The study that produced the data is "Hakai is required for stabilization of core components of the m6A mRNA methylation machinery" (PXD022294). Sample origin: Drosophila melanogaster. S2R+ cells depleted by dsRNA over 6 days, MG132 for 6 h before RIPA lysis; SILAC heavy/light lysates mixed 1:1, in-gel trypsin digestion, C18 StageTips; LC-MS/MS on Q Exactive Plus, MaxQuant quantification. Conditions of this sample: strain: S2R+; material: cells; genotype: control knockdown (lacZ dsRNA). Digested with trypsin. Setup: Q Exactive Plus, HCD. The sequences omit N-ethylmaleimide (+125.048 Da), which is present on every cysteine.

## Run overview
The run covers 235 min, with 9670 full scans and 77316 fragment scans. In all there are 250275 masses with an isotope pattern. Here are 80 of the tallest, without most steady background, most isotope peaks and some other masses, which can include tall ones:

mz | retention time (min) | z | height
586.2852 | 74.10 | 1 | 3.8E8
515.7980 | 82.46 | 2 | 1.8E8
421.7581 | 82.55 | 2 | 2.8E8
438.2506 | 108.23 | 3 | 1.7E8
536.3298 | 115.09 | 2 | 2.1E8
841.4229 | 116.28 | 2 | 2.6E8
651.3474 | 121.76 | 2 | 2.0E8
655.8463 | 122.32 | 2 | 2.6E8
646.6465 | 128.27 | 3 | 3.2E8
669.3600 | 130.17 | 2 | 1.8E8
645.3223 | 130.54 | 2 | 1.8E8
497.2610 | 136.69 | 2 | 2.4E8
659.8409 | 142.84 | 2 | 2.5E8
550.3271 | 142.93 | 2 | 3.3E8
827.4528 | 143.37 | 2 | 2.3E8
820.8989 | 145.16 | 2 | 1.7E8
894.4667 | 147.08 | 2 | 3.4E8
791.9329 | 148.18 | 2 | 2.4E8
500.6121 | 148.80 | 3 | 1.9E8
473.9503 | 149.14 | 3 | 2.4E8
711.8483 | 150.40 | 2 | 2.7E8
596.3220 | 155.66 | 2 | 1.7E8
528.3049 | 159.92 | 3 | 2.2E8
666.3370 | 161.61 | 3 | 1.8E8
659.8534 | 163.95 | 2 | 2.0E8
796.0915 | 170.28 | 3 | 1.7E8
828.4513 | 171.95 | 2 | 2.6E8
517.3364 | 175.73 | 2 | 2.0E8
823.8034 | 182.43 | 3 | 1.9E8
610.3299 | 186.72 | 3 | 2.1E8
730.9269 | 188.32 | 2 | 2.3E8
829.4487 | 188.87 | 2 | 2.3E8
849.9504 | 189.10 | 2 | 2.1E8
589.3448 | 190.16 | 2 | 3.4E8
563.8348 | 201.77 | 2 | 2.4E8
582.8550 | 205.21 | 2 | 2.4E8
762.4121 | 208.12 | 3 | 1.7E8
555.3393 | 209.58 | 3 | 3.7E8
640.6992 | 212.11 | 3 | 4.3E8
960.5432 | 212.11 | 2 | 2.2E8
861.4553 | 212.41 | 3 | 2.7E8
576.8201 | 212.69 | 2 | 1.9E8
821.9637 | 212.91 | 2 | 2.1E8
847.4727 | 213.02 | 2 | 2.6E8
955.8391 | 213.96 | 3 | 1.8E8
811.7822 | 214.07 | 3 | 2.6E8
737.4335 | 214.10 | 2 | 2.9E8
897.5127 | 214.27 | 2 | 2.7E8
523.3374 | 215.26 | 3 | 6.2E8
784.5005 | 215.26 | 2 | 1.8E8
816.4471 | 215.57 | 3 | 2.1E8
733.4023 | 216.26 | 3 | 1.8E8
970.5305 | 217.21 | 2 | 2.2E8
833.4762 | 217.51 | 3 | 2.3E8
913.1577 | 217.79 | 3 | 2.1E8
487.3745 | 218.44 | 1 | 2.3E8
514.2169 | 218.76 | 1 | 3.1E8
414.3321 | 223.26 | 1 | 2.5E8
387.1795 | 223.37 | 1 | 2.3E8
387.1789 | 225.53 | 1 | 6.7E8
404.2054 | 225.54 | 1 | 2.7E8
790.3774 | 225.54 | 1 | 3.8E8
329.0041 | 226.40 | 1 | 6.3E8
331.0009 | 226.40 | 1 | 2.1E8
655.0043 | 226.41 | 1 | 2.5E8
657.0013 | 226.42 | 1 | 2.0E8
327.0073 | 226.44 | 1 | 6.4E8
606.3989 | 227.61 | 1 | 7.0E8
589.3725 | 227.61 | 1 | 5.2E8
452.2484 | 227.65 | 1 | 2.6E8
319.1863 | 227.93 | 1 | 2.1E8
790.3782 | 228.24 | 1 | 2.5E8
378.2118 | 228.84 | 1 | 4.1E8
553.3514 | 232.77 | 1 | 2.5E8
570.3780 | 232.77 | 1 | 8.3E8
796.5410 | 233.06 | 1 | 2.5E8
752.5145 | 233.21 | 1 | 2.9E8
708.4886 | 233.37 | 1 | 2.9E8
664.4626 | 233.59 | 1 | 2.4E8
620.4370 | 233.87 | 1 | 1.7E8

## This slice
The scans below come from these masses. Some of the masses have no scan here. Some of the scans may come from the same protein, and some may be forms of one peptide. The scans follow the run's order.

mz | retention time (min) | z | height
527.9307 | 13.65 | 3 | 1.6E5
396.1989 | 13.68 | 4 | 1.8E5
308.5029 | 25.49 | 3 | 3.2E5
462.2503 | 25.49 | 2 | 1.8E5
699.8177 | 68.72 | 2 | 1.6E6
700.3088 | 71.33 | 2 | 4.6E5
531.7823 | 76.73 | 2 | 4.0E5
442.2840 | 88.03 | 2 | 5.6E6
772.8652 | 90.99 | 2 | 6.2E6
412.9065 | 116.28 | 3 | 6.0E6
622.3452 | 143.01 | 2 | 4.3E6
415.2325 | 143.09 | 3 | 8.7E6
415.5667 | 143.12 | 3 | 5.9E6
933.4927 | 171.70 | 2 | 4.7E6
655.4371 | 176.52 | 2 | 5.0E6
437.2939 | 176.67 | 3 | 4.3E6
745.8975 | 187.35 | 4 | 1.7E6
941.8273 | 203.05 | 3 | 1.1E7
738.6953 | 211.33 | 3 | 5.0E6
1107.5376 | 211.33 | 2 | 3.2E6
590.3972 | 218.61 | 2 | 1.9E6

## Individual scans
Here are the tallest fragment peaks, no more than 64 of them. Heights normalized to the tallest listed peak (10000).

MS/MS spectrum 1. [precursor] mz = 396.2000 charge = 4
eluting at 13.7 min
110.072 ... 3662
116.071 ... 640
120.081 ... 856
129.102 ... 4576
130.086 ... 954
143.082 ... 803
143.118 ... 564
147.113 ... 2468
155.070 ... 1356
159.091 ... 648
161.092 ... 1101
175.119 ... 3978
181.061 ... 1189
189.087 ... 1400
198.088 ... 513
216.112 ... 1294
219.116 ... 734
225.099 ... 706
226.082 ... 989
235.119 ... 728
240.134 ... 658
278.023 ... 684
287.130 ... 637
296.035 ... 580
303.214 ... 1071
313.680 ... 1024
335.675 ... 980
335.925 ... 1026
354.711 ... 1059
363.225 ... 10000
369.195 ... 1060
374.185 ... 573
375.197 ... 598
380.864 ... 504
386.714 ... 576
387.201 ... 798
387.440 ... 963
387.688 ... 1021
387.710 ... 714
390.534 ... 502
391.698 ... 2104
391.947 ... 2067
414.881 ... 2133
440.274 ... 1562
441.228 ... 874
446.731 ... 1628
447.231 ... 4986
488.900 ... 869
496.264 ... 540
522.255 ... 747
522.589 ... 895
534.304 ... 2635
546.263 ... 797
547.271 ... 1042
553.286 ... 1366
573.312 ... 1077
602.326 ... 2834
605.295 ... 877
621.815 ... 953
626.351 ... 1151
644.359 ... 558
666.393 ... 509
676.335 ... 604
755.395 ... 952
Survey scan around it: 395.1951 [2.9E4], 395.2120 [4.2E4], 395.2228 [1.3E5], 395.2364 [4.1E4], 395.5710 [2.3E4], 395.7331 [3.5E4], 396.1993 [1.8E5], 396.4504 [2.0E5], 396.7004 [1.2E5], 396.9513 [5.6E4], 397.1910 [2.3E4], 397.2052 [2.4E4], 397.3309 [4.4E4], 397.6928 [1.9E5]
Rank 1: QNPHNVHEWHKR (secure, 99%)
Source protein: Pre-mRNA-splicing factor syf1 homolog (fand, A1Z9G2)
Peak assignments: 447.231 = y10^3 | 175.119 = y1 | 110.072 = immonium H | 414.881 = y9^3 | 391.698 = precursor-H2O^4 | 391.947 = precursor-NH3^4 | 446.731 = y6^2 | 440.274 = y3 | 553.286 = y8^2 | 626.351 = y4 | 303.214 = y2 | 369.195 = y8^3 | 335.925 = y10^4 M+1 | 313.680 = y4^2 | 226.082 = b2-NH3 | 335.675 = y10^4 | 621.815 = y9^2 | 755.395 = y5 | 225.099 = b2-H2O | 159.091 = immonium W | 287.130 = b5-H2O^2 | 496.264 = y7^2

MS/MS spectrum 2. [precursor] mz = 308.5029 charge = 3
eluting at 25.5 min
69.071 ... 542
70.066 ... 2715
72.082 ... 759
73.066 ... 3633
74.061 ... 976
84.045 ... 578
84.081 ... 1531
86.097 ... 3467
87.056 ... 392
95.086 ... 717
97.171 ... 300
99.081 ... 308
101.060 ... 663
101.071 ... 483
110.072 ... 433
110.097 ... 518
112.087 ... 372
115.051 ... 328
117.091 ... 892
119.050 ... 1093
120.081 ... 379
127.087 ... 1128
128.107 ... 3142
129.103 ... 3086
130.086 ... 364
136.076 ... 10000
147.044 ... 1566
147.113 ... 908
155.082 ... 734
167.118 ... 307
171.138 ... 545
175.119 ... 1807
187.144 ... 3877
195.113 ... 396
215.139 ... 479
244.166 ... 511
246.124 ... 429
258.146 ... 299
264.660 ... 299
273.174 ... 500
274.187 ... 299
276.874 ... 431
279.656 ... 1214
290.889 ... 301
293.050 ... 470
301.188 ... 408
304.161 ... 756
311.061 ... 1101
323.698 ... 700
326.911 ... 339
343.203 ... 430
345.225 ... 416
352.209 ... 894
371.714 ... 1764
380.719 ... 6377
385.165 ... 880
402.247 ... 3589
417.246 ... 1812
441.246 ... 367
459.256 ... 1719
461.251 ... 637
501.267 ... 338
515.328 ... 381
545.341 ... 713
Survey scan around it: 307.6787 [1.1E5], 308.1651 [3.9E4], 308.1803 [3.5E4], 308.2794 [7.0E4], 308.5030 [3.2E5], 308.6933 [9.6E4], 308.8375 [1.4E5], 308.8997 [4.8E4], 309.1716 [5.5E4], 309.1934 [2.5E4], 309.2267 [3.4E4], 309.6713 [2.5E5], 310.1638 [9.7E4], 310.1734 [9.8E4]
Rank 1: YGGTKLER (secure, 99%)
Source protein: Pre-mRNA-splicing factor syf1 homolog (fand, A1Z9G2)
Peak assignments: 136.076 = immonium Y | 380.719 = y7^2 | 86.097 = immonium L/I | 417.246 = y3 | 175.119 = y1 | 371.714 = y7-H2O^2 | 84.081 = immonium K-NH3 | 74.061 = immonium T | 352.209 = y6^2 | 304.161 = y2 | 545.341 = y4 | 323.698 = y5^2 | 84.045 = immonium E-H2O | 273.174 = y4^2 | 343.203 = y6-H2O^2 | 112.087 = immonium R-NH3 | 264.660 = y4-NH3^2

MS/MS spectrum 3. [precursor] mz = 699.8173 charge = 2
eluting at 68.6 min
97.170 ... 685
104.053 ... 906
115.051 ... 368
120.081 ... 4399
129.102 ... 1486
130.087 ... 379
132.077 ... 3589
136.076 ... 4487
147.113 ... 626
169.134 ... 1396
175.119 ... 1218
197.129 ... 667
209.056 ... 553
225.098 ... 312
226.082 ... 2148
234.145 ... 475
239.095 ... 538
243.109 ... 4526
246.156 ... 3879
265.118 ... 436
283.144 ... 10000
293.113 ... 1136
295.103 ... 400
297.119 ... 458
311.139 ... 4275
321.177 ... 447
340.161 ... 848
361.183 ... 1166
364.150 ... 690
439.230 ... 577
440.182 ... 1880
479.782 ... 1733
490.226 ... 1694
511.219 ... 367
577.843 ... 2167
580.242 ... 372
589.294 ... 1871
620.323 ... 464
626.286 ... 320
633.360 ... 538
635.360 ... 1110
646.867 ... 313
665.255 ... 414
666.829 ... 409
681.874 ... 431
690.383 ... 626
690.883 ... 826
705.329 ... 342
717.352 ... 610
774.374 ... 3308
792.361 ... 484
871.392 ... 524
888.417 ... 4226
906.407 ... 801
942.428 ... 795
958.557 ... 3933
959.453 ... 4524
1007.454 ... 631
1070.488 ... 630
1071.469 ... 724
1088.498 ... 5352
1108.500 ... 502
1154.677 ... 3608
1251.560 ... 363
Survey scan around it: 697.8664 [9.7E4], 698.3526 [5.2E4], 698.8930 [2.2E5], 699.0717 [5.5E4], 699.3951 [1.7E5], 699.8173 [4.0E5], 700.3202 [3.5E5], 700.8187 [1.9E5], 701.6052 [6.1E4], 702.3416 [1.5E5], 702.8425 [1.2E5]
Rank 1: FYEANGQVEDAR (secure, 99%)
Source protein: Pre-mRNA-splicing factor syf1 homolog (fand, A1Z9G2)
Peak assignments: 283.144 = a2 | 1088.498 = y10 | 243.109 = int(ANG) | 959.453 = y9 | 136.076 = immonium Y | 120.081 = immonium F | 311.139 = b2 | 888.417 = y8 | 246.156 = y2 | 774.374 = y7 | 440.182 = b3 | 589.294 = y5 | 490.226 = y4 | 175.119 = y1 | 361.183 = y3 | 293.113 = int(YE) | 942.428 = y9-NH3 | 1071.469 = y10-NH3 | 364.150 = int(YEA) | 1070.488 = y10-H2O | 717.352 = y6 | 871.392 = y8-NH3 | 265.118 = int(YE-CO) | 665.255 = b6-NH3 | 511.219 = b4 | 1251.560 = y11 | 626.286 = y11^2

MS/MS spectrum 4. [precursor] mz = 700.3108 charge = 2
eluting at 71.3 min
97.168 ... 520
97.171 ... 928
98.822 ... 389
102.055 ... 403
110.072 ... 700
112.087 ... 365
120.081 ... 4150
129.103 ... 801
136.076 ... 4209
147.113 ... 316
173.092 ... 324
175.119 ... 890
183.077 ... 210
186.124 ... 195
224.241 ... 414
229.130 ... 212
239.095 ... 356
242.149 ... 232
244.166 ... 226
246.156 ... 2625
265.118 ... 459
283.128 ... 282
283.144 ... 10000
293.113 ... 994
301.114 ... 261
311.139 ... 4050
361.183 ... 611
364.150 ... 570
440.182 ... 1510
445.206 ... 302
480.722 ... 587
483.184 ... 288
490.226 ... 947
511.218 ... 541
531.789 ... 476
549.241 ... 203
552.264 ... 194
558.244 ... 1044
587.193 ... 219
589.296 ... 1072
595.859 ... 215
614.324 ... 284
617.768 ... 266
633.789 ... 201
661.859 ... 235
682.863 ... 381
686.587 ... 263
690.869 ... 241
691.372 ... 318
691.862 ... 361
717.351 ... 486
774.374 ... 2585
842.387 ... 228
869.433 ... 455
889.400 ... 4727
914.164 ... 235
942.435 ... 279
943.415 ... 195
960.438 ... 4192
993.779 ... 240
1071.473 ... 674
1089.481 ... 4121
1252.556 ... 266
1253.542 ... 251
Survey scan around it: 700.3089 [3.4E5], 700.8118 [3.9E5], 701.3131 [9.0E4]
Relative to scan 3, the neutral mass is about 0.99 Da heavier. Recurring here: that scan's b4, y1, y2, y3, y4, y5, y6 and y7. Moved by the same mass: scan 3's y8 to 889.400, y9 to 960.438, y10 to 1089.481.
Rank 1: FYEAN[Deamidated]GQVEDAR (secure, 99%)
Source protein: Pre-mRNA-splicing factor syf1 homolog (fand, A1Z9G2)
Peak assignments: 283.144 = a2 | 889.400 = y8 | 136.076 = immonium Y | 960.438 = y9 | 120.081 = immonium F | 1089.481 = y10 | 311.139 = b2 | 246.156 = y2 | 774.374 = y7 | 440.182 = b3 | 589.296 = y5 | 293.113 = int(YE) | 490.226 = y4 | 175.119 = y1 | 1071.473 = y10-H2O | 361.183 = y3 | 480.722 = y9^2 | 364.150 = int(YEA) | 511.218 = b4 | 717.351 = y6 | 265.118 = int(YE-CO) | 102.055 = immonium E | 112.087 = immonium R-NH3 | 445.206 = y8^2 | 942.435 = y9-H2O | 617.768 = y11-H2O^2 | 301.114 = int(N[Deamidated]GQ) | 229.130 = y2-NH3 | 943.415 = y9-NH3

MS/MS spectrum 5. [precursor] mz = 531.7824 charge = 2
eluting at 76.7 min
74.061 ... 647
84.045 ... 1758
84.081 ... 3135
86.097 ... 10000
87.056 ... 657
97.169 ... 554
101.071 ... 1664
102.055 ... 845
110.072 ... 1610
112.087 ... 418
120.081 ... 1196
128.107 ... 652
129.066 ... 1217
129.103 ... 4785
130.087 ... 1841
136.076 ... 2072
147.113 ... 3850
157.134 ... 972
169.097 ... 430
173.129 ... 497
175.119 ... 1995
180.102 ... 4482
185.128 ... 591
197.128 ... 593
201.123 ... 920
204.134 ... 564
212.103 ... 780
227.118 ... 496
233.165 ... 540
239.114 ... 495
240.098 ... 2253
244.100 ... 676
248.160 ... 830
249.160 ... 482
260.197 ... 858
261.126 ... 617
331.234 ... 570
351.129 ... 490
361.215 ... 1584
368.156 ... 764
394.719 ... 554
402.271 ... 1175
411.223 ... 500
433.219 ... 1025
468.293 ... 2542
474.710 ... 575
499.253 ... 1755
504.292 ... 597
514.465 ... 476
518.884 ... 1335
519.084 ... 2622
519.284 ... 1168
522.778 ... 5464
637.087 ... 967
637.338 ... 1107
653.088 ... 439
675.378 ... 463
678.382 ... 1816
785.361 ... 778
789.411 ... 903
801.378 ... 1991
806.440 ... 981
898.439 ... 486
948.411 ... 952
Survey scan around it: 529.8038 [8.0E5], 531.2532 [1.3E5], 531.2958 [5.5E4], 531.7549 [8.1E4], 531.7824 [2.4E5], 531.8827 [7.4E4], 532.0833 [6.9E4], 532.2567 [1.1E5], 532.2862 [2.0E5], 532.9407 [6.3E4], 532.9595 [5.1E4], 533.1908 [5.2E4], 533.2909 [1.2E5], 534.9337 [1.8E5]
Rank 1: QQQFEAALK (secure, 99%)
Source protein: Pre-mRNA-splicing factor syf1 homolog (fand, A1Z9G2)
Peak assignments: 86.097 = immonium L/I | 522.778 = precursor-H2O^2 | 129.103 = y1-H2O | 147.113 = y1 | 84.081 = immonium K-NH3 | 240.098 = b2-NH3 | 130.087 = y1-NH3 | 678.382 = y6 | 84.045 = immonium E-H2O | 101.071 = a1 | 120.081 = immonium F | 402.271 = y4 | 806.440 = y7 | 789.411 = y7-NH3 | 260.197 = y2 | 102.055 = immonium E | 785.361 = b7-H2O | 368.156 = b3-NH3 | 331.234 = y3 | 394.719 = y7-H2O^2 | 239.114 = b2-H2O | 898.439 = b8-H2O

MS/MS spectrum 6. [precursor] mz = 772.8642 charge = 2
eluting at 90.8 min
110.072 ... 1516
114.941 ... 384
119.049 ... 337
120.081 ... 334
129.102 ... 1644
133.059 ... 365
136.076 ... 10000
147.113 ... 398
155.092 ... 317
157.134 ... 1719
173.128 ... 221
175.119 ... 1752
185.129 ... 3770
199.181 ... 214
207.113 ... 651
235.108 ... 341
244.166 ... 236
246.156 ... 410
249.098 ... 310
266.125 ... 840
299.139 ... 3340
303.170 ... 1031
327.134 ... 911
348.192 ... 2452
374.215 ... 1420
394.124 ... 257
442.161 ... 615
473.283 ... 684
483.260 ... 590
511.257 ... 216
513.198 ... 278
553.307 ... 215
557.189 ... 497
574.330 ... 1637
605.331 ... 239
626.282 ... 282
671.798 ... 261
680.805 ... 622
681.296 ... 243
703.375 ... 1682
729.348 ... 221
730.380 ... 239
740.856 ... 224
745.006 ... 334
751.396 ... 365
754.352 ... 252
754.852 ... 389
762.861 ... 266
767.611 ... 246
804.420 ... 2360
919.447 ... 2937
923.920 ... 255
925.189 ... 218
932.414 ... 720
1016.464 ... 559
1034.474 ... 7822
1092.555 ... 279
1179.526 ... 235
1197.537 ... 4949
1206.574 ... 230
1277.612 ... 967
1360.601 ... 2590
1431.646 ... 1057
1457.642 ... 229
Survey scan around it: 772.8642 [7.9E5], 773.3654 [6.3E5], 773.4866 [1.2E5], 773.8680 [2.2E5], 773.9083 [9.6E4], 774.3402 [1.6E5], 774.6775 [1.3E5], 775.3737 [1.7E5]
Rank 1: IAYYDDTETVQAR (secure, 99%)
Source protein: Pre-mRNA-splicing factor syf1 homolog (fand, A1Z9G2)
Peak assignments: 136.076 = immonium Y | 1034.474 = y9 | 1197.537 = y10 | 185.129 = b2 | 299.139 = int(YY-CO) | 919.447 = y8 | 1360.601 = y11 | 348.192 = b3 | 804.420 = y7 | 175.119 = y1 | 157.134 = a2 | 703.375 = y6 | 574.330 = y5 | 374.215 = y3 | 1431.646 = y12 | 327.134 = int(YY) | 473.283 = y4 | 207.113 = int(AY-CO) | 680.805 = y11^2 | 442.161 = int(YYD) | 483.260 = a4 | 1016.464 = y9-H2O | 557.189 = int(YYDD) | 246.156 = y2 | 235.108 = int(AY) | 626.282 = b5 | 513.198 = int(AYYD) | 671.798 = y11-H2O^2 | 394.124 = int(YDD) | 1179.526 = y10-H2O | 511.257 = b4

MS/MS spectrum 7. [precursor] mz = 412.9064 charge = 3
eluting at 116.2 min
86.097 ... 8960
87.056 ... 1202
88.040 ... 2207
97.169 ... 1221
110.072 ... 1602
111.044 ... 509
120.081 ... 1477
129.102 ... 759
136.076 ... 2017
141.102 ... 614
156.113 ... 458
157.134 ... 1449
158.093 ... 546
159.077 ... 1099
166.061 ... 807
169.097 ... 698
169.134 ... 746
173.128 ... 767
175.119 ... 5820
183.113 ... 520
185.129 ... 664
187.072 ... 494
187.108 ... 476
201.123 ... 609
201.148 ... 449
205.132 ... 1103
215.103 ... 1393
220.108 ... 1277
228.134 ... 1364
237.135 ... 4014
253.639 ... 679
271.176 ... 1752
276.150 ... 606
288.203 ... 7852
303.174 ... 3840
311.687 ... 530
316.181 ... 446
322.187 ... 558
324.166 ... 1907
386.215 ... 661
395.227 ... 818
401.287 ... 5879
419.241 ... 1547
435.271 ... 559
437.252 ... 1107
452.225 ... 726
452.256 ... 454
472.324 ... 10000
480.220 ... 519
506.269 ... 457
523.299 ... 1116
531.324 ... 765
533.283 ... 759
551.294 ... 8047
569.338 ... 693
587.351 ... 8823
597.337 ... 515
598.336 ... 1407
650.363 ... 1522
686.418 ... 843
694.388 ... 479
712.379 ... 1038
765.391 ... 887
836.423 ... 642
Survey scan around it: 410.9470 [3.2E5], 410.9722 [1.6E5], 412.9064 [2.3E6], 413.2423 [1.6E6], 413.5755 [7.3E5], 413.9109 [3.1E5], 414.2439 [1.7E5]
Rank 1: VHSLNVDAIIR (secure, 99%)
Source protein: Pre-mRNA-splicing factor syf1 homolog (fand, A1Z9G2)
Peak assignments: 472.324 = y4 | 86.097 = immonium L/I | 587.351 = y5 | 551.294 = b5 | 288.203 = y2 | 401.287 = y3 | 175.119 = y1 | 237.135 = b2 | 88.040 = immonium D | 324.166 = b3 | 271.176 = y2-NH3 | 110.072 = immonium H | 419.241 = b4-H2O | 650.363 = b6 | 157.134 = int(AI-CO) | 215.103 = int(VD) | 228.134 = int(LN) | 87.056 = immonium N | 523.299 = a5 | 437.252 = b4 | 159.077 = int(DA-CO) | 765.391 = b7 | 686.418 = y6 | 173.128 = int(SL-CO) | 533.283 = b5-H2O | 452.225 = int(HSLN) | 569.338 = y5-H2O | 185.129 = int(AI) | 836.423 = b8 | 201.123 = int(SL) | 276.150 = b5^2 | 158.093 = y1-NH3 | 183.113 = int(SL-H2O) | 187.072 = int(DA) | 187.108 = int(VD-CO) | 201.148 = y3^2

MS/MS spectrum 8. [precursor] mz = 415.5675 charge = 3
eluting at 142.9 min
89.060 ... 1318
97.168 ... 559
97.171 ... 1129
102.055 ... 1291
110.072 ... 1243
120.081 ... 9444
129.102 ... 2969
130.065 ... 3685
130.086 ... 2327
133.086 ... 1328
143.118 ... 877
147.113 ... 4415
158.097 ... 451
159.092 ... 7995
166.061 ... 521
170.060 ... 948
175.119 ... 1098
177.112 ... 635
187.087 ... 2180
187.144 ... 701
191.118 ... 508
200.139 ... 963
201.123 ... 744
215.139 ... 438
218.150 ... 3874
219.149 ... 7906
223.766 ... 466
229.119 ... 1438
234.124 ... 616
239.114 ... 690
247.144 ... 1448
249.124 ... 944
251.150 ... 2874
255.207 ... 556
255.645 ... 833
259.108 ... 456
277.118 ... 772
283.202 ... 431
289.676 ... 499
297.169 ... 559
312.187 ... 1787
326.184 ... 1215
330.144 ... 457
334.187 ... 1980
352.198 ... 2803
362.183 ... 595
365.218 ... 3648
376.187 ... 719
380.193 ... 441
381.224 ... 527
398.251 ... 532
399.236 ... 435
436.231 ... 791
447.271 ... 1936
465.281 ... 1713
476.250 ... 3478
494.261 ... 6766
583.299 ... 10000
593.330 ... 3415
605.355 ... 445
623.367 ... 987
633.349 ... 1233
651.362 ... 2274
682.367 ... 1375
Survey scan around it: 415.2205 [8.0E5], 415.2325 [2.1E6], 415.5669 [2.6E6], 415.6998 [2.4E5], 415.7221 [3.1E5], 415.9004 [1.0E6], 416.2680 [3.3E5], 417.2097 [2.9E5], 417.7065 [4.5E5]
Rank 1: LHTLWVEFAK with an M+1 precursor (secure, 99%)
Source protein: Pre-mRNA-splicing factor syf1 homolog (fand, A1Z9G2)
Peak assignments: 120.081 = immonium F | 159.092 = immonium W | 494.261 = y4 | 147.113 = y1 | 218.150 = y2 | 365.218 = y3 | 476.250 = y4-H2O | 593.330 = y5 | 129.102 = y1-H2O | 251.150 = b2 | 352.198 = b3 | 130.086 = y1-NH3 | 651.362 = b5 | 334.187 = b3-H2O | 447.271 = b4-H2O | 465.281 = b4 | 229.119 = int(VE) | 102.055 = immonium E | 110.072 = immonium H | 633.349 = b5-H2O | 326.184 = b5^2 | 623.367 = a5 | 200.139 = y2-H2O | 249.124 = int(EF-CO) | 277.118 = int(EF) | 201.123 = y2-NH3 | 376.187 = int(VEF) | 187.144 = int(TL-CO) | 239.114 = int(HT) | 297.169 = y5^2 | 259.108 = int(EF-H2O) | 215.139 = int(TL)

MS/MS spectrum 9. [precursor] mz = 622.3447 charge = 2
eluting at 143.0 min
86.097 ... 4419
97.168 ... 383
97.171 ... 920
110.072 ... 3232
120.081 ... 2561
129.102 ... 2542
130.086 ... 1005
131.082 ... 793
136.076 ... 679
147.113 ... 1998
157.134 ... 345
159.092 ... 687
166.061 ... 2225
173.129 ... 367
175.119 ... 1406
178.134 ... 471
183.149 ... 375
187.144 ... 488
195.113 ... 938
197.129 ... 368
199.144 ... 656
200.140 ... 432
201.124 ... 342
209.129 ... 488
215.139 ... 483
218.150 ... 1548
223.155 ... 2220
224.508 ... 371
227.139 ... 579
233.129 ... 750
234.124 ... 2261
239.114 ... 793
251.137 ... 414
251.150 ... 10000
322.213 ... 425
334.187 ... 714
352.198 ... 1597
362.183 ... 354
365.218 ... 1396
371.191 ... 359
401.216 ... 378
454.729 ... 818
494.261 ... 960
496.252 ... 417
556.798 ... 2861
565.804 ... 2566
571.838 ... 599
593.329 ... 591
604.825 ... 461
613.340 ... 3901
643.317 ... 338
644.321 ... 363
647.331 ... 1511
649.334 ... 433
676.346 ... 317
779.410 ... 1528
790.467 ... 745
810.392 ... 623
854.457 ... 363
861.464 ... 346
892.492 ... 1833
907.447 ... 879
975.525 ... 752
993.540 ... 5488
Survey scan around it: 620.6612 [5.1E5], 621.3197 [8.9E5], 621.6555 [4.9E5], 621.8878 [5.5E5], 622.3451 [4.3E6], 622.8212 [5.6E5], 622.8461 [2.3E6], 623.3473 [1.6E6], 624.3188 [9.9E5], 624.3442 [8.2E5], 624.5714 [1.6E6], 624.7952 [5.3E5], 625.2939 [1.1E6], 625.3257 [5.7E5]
Rank 1: LHTLWVEFAK (secure, 99%)
Source protein: Pre-mRNA-splicing factor syf1 homolog (fand, A1Z9G2)
Peak assignments: 251.150 = b2 | 993.540 = y8 | 86.097 = immonium L/I | 613.340 = precursor-H2O^2 | 110.072 = immonium H | 556.798 = y9-H2O^2 | 565.804 = y9^2 | 120.081 = immonium F | 129.102 = y1-H2O | 223.155 = a2 | 147.113 = y1 | 892.492 = y7 | 352.198 = b3 | 218.150 = y2 | 779.410 = y6 | 365.218 = y3 | 130.086 = y1-NH3 | 494.261 = y4 | 239.114 = int(HT) | 975.525 = y8-H2O | 334.187 = b3-H2O | 159.092 = immonium W | 593.329 = y5 | 187.144 = int(TL-CO) | 215.139 = int(TL) | 200.140 = y2-H2O | 401.216 = int(TLW) | 197.129 = int(TL-H2O) | 861.464 = b7-H2O | 201.124 = y2-NH3

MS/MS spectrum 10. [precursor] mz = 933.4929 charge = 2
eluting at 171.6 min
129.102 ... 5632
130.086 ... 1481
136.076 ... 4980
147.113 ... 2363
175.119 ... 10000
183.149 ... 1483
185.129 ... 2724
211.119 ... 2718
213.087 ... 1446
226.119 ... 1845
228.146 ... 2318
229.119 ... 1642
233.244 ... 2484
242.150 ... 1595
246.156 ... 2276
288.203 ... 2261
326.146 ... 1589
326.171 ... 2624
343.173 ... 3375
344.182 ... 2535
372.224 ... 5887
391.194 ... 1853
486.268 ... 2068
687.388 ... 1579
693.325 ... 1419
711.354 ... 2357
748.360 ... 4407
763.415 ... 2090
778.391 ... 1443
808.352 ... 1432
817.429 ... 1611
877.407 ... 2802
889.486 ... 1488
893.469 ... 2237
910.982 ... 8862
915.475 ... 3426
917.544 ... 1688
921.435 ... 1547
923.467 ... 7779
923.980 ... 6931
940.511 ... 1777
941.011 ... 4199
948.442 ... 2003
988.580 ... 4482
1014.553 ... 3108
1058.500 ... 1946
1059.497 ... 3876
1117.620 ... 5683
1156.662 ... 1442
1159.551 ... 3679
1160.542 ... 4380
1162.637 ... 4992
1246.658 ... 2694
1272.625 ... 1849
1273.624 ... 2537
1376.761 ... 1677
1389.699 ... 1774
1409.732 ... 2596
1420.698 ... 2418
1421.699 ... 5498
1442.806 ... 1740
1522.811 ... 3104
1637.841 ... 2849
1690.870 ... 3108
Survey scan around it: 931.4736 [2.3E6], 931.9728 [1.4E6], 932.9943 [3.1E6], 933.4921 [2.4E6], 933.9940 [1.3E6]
Rank 1: ARDIYEEAIQTVTTVR with an M+1 precursor (secure, 99%)
Source protein: Pre-mRNA-splicing factor syf1 homolog (fand, A1Z9G2)
Peak assignments: 175.119 = y1 | 923.980 = precursor-H2O^2 | 1117.620 = y10 | 136.076 = immonium Y | 988.580 = y9 | 748.360 = b6 | 343.173 = b3 | 1690.870 = b15 | 1522.811 = y13 | 1637.841 = y14 | 877.407 = b7 | 211.119 = b2-NH3 | 1246.658 = y11 | 1409.732 = y12 | 1273.624 = b11-H2O M+1 | 228.146 = b2 | 948.442 = b8 | 1272.625 = b11-H2O | 1389.699 = b12 | 917.544 = y8 | 326.146 = b3-NH3

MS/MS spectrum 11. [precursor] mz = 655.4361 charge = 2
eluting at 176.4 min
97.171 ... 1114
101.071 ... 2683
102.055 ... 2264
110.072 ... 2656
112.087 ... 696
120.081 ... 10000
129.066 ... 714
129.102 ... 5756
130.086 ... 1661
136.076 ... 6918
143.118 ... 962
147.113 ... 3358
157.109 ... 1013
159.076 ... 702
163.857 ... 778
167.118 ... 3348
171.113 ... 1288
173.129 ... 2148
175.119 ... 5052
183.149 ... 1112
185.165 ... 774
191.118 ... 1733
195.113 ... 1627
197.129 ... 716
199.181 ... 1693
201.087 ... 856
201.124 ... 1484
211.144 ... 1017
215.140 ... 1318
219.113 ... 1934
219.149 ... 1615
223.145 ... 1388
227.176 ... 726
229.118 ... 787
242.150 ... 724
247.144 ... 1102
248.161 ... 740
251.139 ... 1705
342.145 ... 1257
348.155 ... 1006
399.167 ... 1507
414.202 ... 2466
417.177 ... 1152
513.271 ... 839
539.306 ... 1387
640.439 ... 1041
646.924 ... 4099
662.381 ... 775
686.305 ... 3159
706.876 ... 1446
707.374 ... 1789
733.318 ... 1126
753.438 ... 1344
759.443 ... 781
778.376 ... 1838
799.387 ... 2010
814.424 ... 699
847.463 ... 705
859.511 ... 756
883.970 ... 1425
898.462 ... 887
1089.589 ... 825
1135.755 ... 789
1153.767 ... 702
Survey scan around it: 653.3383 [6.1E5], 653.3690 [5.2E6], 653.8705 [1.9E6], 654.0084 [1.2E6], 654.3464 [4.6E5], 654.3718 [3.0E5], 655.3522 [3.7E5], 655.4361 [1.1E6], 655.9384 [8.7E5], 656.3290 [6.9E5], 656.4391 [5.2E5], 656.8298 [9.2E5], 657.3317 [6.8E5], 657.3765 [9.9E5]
Rank 1: RLLLLNSVLLR (uncertain, 60%)
Source protein: Pre-mRNA-splicing factor syf1 homolog (fand, A1Z9G2), if the peptide is right
Peak assignments: 175.119 = y1 | 646.924 = precursor-NH3^2 | 157.109 = y1-H2O | 1135.755 = b10 | 1153.767 = y10 | 112.087 = immonium R-NH3

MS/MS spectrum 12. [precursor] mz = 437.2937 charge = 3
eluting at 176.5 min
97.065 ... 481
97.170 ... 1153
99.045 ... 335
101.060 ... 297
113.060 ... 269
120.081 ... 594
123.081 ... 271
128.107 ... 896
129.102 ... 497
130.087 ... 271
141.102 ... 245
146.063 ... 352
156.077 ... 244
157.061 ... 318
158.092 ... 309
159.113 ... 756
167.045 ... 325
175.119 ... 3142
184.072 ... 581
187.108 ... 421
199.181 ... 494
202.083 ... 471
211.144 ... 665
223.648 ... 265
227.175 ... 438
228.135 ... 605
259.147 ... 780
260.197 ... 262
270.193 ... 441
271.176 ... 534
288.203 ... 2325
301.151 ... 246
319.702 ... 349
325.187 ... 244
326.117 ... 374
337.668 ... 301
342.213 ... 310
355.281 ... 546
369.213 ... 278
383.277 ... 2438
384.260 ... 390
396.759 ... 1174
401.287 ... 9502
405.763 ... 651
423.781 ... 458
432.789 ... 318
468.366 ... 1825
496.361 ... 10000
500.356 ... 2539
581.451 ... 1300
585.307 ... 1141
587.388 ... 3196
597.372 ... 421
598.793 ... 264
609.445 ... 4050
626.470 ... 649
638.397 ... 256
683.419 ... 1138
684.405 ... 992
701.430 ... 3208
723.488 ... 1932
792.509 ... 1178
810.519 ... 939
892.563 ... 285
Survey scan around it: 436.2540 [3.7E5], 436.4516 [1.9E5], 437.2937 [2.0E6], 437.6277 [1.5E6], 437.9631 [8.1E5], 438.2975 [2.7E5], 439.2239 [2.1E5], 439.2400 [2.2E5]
Rank 1: RLLLLNSVLLR (secure, 99%)
Source protein: Pre-mRNA-splicing factor syf1 homolog (fand, A1Z9G2)
Peak assignments: 496.361 = b4 | 401.287 = y3 | 609.445 = b5 | 701.430 = y6 | 587.388 = y5 | 175.119 = y1 | 500.356 = y4 | 383.277 = b3 | 288.203 = y2 | 723.488 = b6 | 468.366 = a4 | 581.451 = a5 | 792.509 = b7-H2O | 396.759 = b7-H2O^2 | 683.419 = y6-H2O | 684.405 = y6-NH3 | 810.519 = b7 | 159.113 = int(SV-CO) | 405.763 = b7^2 | 228.135 = int(LN) | 184.072 = int(NS-H2O) | 355.281 = a3 | 271.176 = y2-NH3 | 199.181 = int(LL-CO) | 202.083 = int(NS) | 270.193 = b2 | 227.175 = int(LL) | 187.108 = int(SV) | 384.260 = y3-NH3 | 342.213 = y6-H2O^2 | 158.092 = y1-NH3 | 892.563 = b8-NH3 | 301.151 = int(NSV)

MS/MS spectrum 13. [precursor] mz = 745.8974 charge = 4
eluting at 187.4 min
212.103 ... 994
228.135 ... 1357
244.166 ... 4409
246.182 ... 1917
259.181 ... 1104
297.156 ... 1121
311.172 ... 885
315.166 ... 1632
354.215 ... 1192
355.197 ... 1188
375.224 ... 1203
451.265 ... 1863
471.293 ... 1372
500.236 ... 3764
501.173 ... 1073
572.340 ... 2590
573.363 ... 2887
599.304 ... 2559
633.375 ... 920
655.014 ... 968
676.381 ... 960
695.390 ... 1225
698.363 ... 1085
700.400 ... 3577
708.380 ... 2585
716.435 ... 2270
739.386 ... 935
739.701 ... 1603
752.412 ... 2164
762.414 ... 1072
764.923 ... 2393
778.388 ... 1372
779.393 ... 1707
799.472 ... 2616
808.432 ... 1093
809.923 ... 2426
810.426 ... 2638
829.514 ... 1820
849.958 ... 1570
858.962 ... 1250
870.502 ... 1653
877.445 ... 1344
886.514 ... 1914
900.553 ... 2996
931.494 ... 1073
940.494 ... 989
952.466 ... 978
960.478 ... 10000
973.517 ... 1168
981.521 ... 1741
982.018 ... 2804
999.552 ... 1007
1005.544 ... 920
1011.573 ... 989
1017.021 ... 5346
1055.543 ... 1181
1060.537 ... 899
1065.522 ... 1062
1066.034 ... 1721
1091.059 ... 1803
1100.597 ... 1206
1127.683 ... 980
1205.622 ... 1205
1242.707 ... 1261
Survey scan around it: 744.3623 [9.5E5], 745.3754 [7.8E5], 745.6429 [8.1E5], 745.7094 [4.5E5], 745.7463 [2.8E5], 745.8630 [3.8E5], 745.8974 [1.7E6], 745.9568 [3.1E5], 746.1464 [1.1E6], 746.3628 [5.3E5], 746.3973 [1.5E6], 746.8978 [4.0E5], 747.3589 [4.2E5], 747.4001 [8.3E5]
Rank 1: RVTLYEDKPAEIISTYTEAVQTVQPK with an M+1 precursor (secure, 99%)
Source protein: Pre-mRNA-splicing factor syf1 homolog (fand, A1Z9G2)
Peak assignments: 244.166 = y2 | 700.400 = y6 | 982.018 = b17-H2O^2 | 799.472 = y7 | 572.340 = y5 | 708.380 = b12^2 | 764.923 = b13^2 | 1091.059 = b19^2 | 870.502 = y8 | 849.958 = b15-H2O^2 | 471.293 = y4 | 877.445 = b7 | 858.962 = b15^2 | 1100.597 = y10 | 354.215 = y3-H2O | 355.197 = y3-NH3 | 1055.543 = b18^2 | 808.432 = b14^2 | 931.494 = b16-H2O^2 | 762.414 = b6 | 999.552 = y9 | 940.494 = b16^2 | 633.375 = b5 | 1005.544 = b8

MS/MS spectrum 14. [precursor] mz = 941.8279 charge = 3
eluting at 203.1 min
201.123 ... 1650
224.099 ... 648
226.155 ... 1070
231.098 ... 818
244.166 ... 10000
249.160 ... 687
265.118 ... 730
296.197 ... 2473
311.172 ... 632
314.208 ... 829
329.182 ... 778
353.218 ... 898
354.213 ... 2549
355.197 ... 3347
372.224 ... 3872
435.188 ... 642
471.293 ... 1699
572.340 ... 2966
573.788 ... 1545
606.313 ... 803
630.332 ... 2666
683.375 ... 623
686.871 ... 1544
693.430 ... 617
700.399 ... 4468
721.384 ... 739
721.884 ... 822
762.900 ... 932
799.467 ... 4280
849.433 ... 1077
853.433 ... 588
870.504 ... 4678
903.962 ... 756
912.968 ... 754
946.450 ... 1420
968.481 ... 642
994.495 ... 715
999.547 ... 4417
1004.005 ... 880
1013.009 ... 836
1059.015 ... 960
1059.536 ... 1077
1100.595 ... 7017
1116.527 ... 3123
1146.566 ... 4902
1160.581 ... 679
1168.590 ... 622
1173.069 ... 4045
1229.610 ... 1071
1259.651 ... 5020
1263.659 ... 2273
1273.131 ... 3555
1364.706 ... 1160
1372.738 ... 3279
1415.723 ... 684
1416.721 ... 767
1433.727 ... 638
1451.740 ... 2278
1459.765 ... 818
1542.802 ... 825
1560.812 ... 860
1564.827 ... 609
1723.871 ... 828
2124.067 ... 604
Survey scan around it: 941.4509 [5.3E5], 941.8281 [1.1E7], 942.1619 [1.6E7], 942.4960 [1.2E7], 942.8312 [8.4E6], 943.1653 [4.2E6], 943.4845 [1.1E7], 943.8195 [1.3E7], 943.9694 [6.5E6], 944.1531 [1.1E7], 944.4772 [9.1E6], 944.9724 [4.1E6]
Rank 1: VTLYEDKPAEIISTYTEAVQTVQPK (secure, 99%)
Source protein: Pre-mRNA-splicing factor syf1 homolog (fand, A1Z9G2)
Peak assignments: 244.166 = y2 | 1100.595 = y10 | 1259.651 = b11 | 1146.566 = b10 | 870.504 = y8 | 700.399 = y6 | 999.547 = y9 | 799.467 = y7 | 372.224 = y3 | 355.197 = y3-NH3 | 1372.738 = b12 | 572.340 = y5 | 630.332 = b11^2 | 354.213 = y3-H2O | 296.197 = b3-H2O | 1451.740 = y13 | 1263.659 = y11 | 471.293 = y4 | 201.123 = b2 | 573.788 = b10^2 | 686.871 = b12^2 | 1364.706 = y12 | 849.433 = b7 | 226.155 = y2-H2O | 1004.005 = b18-H2O^2 | 1560.812 = b14 | 1013.009 = b18^2 | 314.208 = b3 | 1723.871 = b15 | 1542.802 = b14-H2O | 721.884 = b13-H2O^2 M+1 | 231.098 = int(TE) | 1459.765 = b13 | 606.313 = b5 | 329.182 = int(VQT) | 912.968 = b16^2 | 721.384 = b13-H2O^2 | 265.118 = int(TY) | 968.481 = b17-H2O^2 | 1433.727 = y13-H2O | 311.172 = int(VQT-H2O) | 683.375 = y6-NH3 | 1168.590 = b21-NH3^2 | 1564.827 = y14 | 2124.067 = b19 | 853.433 = b15-H2O^2

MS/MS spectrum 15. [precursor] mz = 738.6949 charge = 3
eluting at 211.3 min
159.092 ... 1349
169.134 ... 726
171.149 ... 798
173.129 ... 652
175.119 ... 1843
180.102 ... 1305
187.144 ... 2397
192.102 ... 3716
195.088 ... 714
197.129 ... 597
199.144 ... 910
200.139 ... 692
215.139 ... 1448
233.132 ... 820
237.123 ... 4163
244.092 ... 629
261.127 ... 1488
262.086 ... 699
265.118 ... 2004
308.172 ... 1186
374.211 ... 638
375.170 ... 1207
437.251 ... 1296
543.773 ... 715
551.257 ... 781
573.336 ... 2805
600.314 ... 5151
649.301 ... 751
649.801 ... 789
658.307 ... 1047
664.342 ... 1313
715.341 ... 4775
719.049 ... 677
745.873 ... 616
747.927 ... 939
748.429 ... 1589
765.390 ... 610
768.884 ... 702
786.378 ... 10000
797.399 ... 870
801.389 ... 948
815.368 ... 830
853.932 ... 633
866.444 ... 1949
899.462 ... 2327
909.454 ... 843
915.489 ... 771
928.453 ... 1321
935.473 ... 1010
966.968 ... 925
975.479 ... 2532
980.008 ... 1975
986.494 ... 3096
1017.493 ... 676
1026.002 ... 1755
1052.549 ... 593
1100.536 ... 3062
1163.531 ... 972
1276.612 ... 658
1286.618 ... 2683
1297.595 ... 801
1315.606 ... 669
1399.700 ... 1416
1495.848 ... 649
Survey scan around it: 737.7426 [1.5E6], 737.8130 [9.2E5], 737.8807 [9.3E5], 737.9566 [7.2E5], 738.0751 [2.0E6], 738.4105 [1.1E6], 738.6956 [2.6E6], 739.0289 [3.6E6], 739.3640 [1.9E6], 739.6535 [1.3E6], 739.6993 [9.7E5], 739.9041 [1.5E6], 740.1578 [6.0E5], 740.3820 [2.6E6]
Rank 1: YTDQLGHLWNSLADYYVR (secure, 99%)
Source protein: Pre-mRNA-splicing factor syf1 homolog (fand, A1Z9G2)
Peak assignments: 786.378 = y6 | 600.314 = y4 | 715.341 = y5 | 237.123 = a2 | 986.494 = y8 | 1100.536 = y9 | 1286.618 = y10 | 975.479 = y16^2 | 899.462 = y7 | 265.118 = b2 | 175.119 = y1 | 1026.002 = y17^2 | 1399.700 = y11 | 159.092 = immonium W | 928.453 = b8 | 437.251 = y3 | 308.172 = int(LGH) | 658.307 = b11^2 | 966.968 = y16-NH3^2 | 797.399 = y13^2 | 909.454 = y15-NH3^2 | 815.368 = b7 | 1297.595 = b11-H2O | 649.801 = b11-H2O^2 M+1 | 649.301 = b11-H2O^2 | 195.088 = int(GH) | 768.884 = y12^2 | 1017.493 = y17-NH3^2 | 1315.606 = b11 | 853.932 = y14^2 | 244.092 = int(DQ)

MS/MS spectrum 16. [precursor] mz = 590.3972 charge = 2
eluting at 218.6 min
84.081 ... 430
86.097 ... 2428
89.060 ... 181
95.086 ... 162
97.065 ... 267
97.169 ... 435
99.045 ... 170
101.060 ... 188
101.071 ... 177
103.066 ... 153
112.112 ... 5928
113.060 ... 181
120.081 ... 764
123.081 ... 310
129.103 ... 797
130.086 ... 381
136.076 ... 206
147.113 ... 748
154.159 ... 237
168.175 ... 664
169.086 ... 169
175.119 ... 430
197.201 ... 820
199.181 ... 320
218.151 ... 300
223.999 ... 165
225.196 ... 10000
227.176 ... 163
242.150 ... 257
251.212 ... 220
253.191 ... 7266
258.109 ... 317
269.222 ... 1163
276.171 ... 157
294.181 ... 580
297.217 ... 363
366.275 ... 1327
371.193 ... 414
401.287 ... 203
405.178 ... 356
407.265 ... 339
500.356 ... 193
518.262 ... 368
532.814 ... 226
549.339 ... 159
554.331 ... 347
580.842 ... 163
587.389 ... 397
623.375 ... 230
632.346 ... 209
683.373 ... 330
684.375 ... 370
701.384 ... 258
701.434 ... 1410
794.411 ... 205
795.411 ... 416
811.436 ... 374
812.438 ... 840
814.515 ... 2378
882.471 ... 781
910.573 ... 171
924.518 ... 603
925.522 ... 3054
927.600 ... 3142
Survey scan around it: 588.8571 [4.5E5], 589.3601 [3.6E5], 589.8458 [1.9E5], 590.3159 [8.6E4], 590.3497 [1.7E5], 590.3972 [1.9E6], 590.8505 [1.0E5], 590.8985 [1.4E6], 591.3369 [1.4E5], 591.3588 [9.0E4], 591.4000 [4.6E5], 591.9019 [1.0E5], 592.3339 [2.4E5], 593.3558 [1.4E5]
Compared with scan 12, this peptide measures about 130.08 Da lighter. Recurring here: that scan's y1, y3, y4, y5 and y6. Shifted by that mass: that scan's b3 to 253.191 (b2 here), b4 to 366.275 (b3 here).
Rank 1: [Delta:H(2)C(2)]-LLLLNSVLLR (probable, 85%)
Source protein: Pre-mRNA-splicing factor syf1 homolog (fand, A1Z9G2)
Peak assignments: 225.196 = a2 | 253.191 = b2 | 112.112 = a1 | 927.600 = y8 | 86.097 = immonium L/I | 814.515 = y7 | 701.434 = y6 | 366.275 = b3 | 175.119 = y1 | 587.389 = y5 | 199.181 = int(LL-CO) | 401.287 = y3 | 500.356 = y4 | 910.573 = y8-NH3 | 227.176 = int(LL)

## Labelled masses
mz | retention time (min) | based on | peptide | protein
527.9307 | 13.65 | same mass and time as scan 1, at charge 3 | QNPHNVHEWHKR | fand
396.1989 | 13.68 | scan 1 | QNPHNVHEWHKR | fand
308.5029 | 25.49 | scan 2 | YGGTKLER | fand
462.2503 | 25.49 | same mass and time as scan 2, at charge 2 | YGGTKLER | fand
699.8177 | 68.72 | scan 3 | FYEANGQVEDAR | fand
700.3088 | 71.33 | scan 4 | FYEAN[Deamidated]GQVEDAR | fand
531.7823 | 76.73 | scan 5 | QQQFEAALK | fand
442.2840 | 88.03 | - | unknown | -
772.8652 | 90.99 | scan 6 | IAYYDDTETVQAR | fand
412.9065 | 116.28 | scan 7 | VHSLNVDAIIR | fand
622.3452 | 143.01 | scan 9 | LHTLWVEFAK | fand
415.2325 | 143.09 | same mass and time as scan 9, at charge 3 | LHTLWVEFAK | fand
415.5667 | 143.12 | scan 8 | LHTLWVEFAK with an M+1 precursor | fand
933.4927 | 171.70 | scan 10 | ARDIYEEAIQTVTTVR with an M+1 precursor | fand
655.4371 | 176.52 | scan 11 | RLLLLNSVLLR (uncertain) | fand, if the peptide is right
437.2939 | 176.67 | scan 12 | RLLLLNSVLLR | fand
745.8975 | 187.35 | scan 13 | RVTLYEDKPAEIISTYTEAVQTVQPK with an M+1 precursor | fand
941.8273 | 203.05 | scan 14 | VTLYEDKPAEIISTYTEAVQTVQPK | fand
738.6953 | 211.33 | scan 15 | YTDQLGHLWNSLADYYVR | fand
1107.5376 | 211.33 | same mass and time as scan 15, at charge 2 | YTDQLGHLWNSLADYYVR | fand
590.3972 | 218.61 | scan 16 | [Delta:H(2)C(2)]-LLLLNSVLLR | fand

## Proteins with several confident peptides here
- Scans 1, 2, 3, 4, 5, 6, 7, 8, 9, 10, 12, 13, 14, 15 and 16: 13 peptides of Pre-mRNA-splicing factor syf1 homolog (fand, A1Z9G2). These scans cover residues 233-243, 249-266, 273-288, 340-387, 393-414, 445-453, 466-478 and 567-574 of its 883 residues. Scan 11 may belong here too.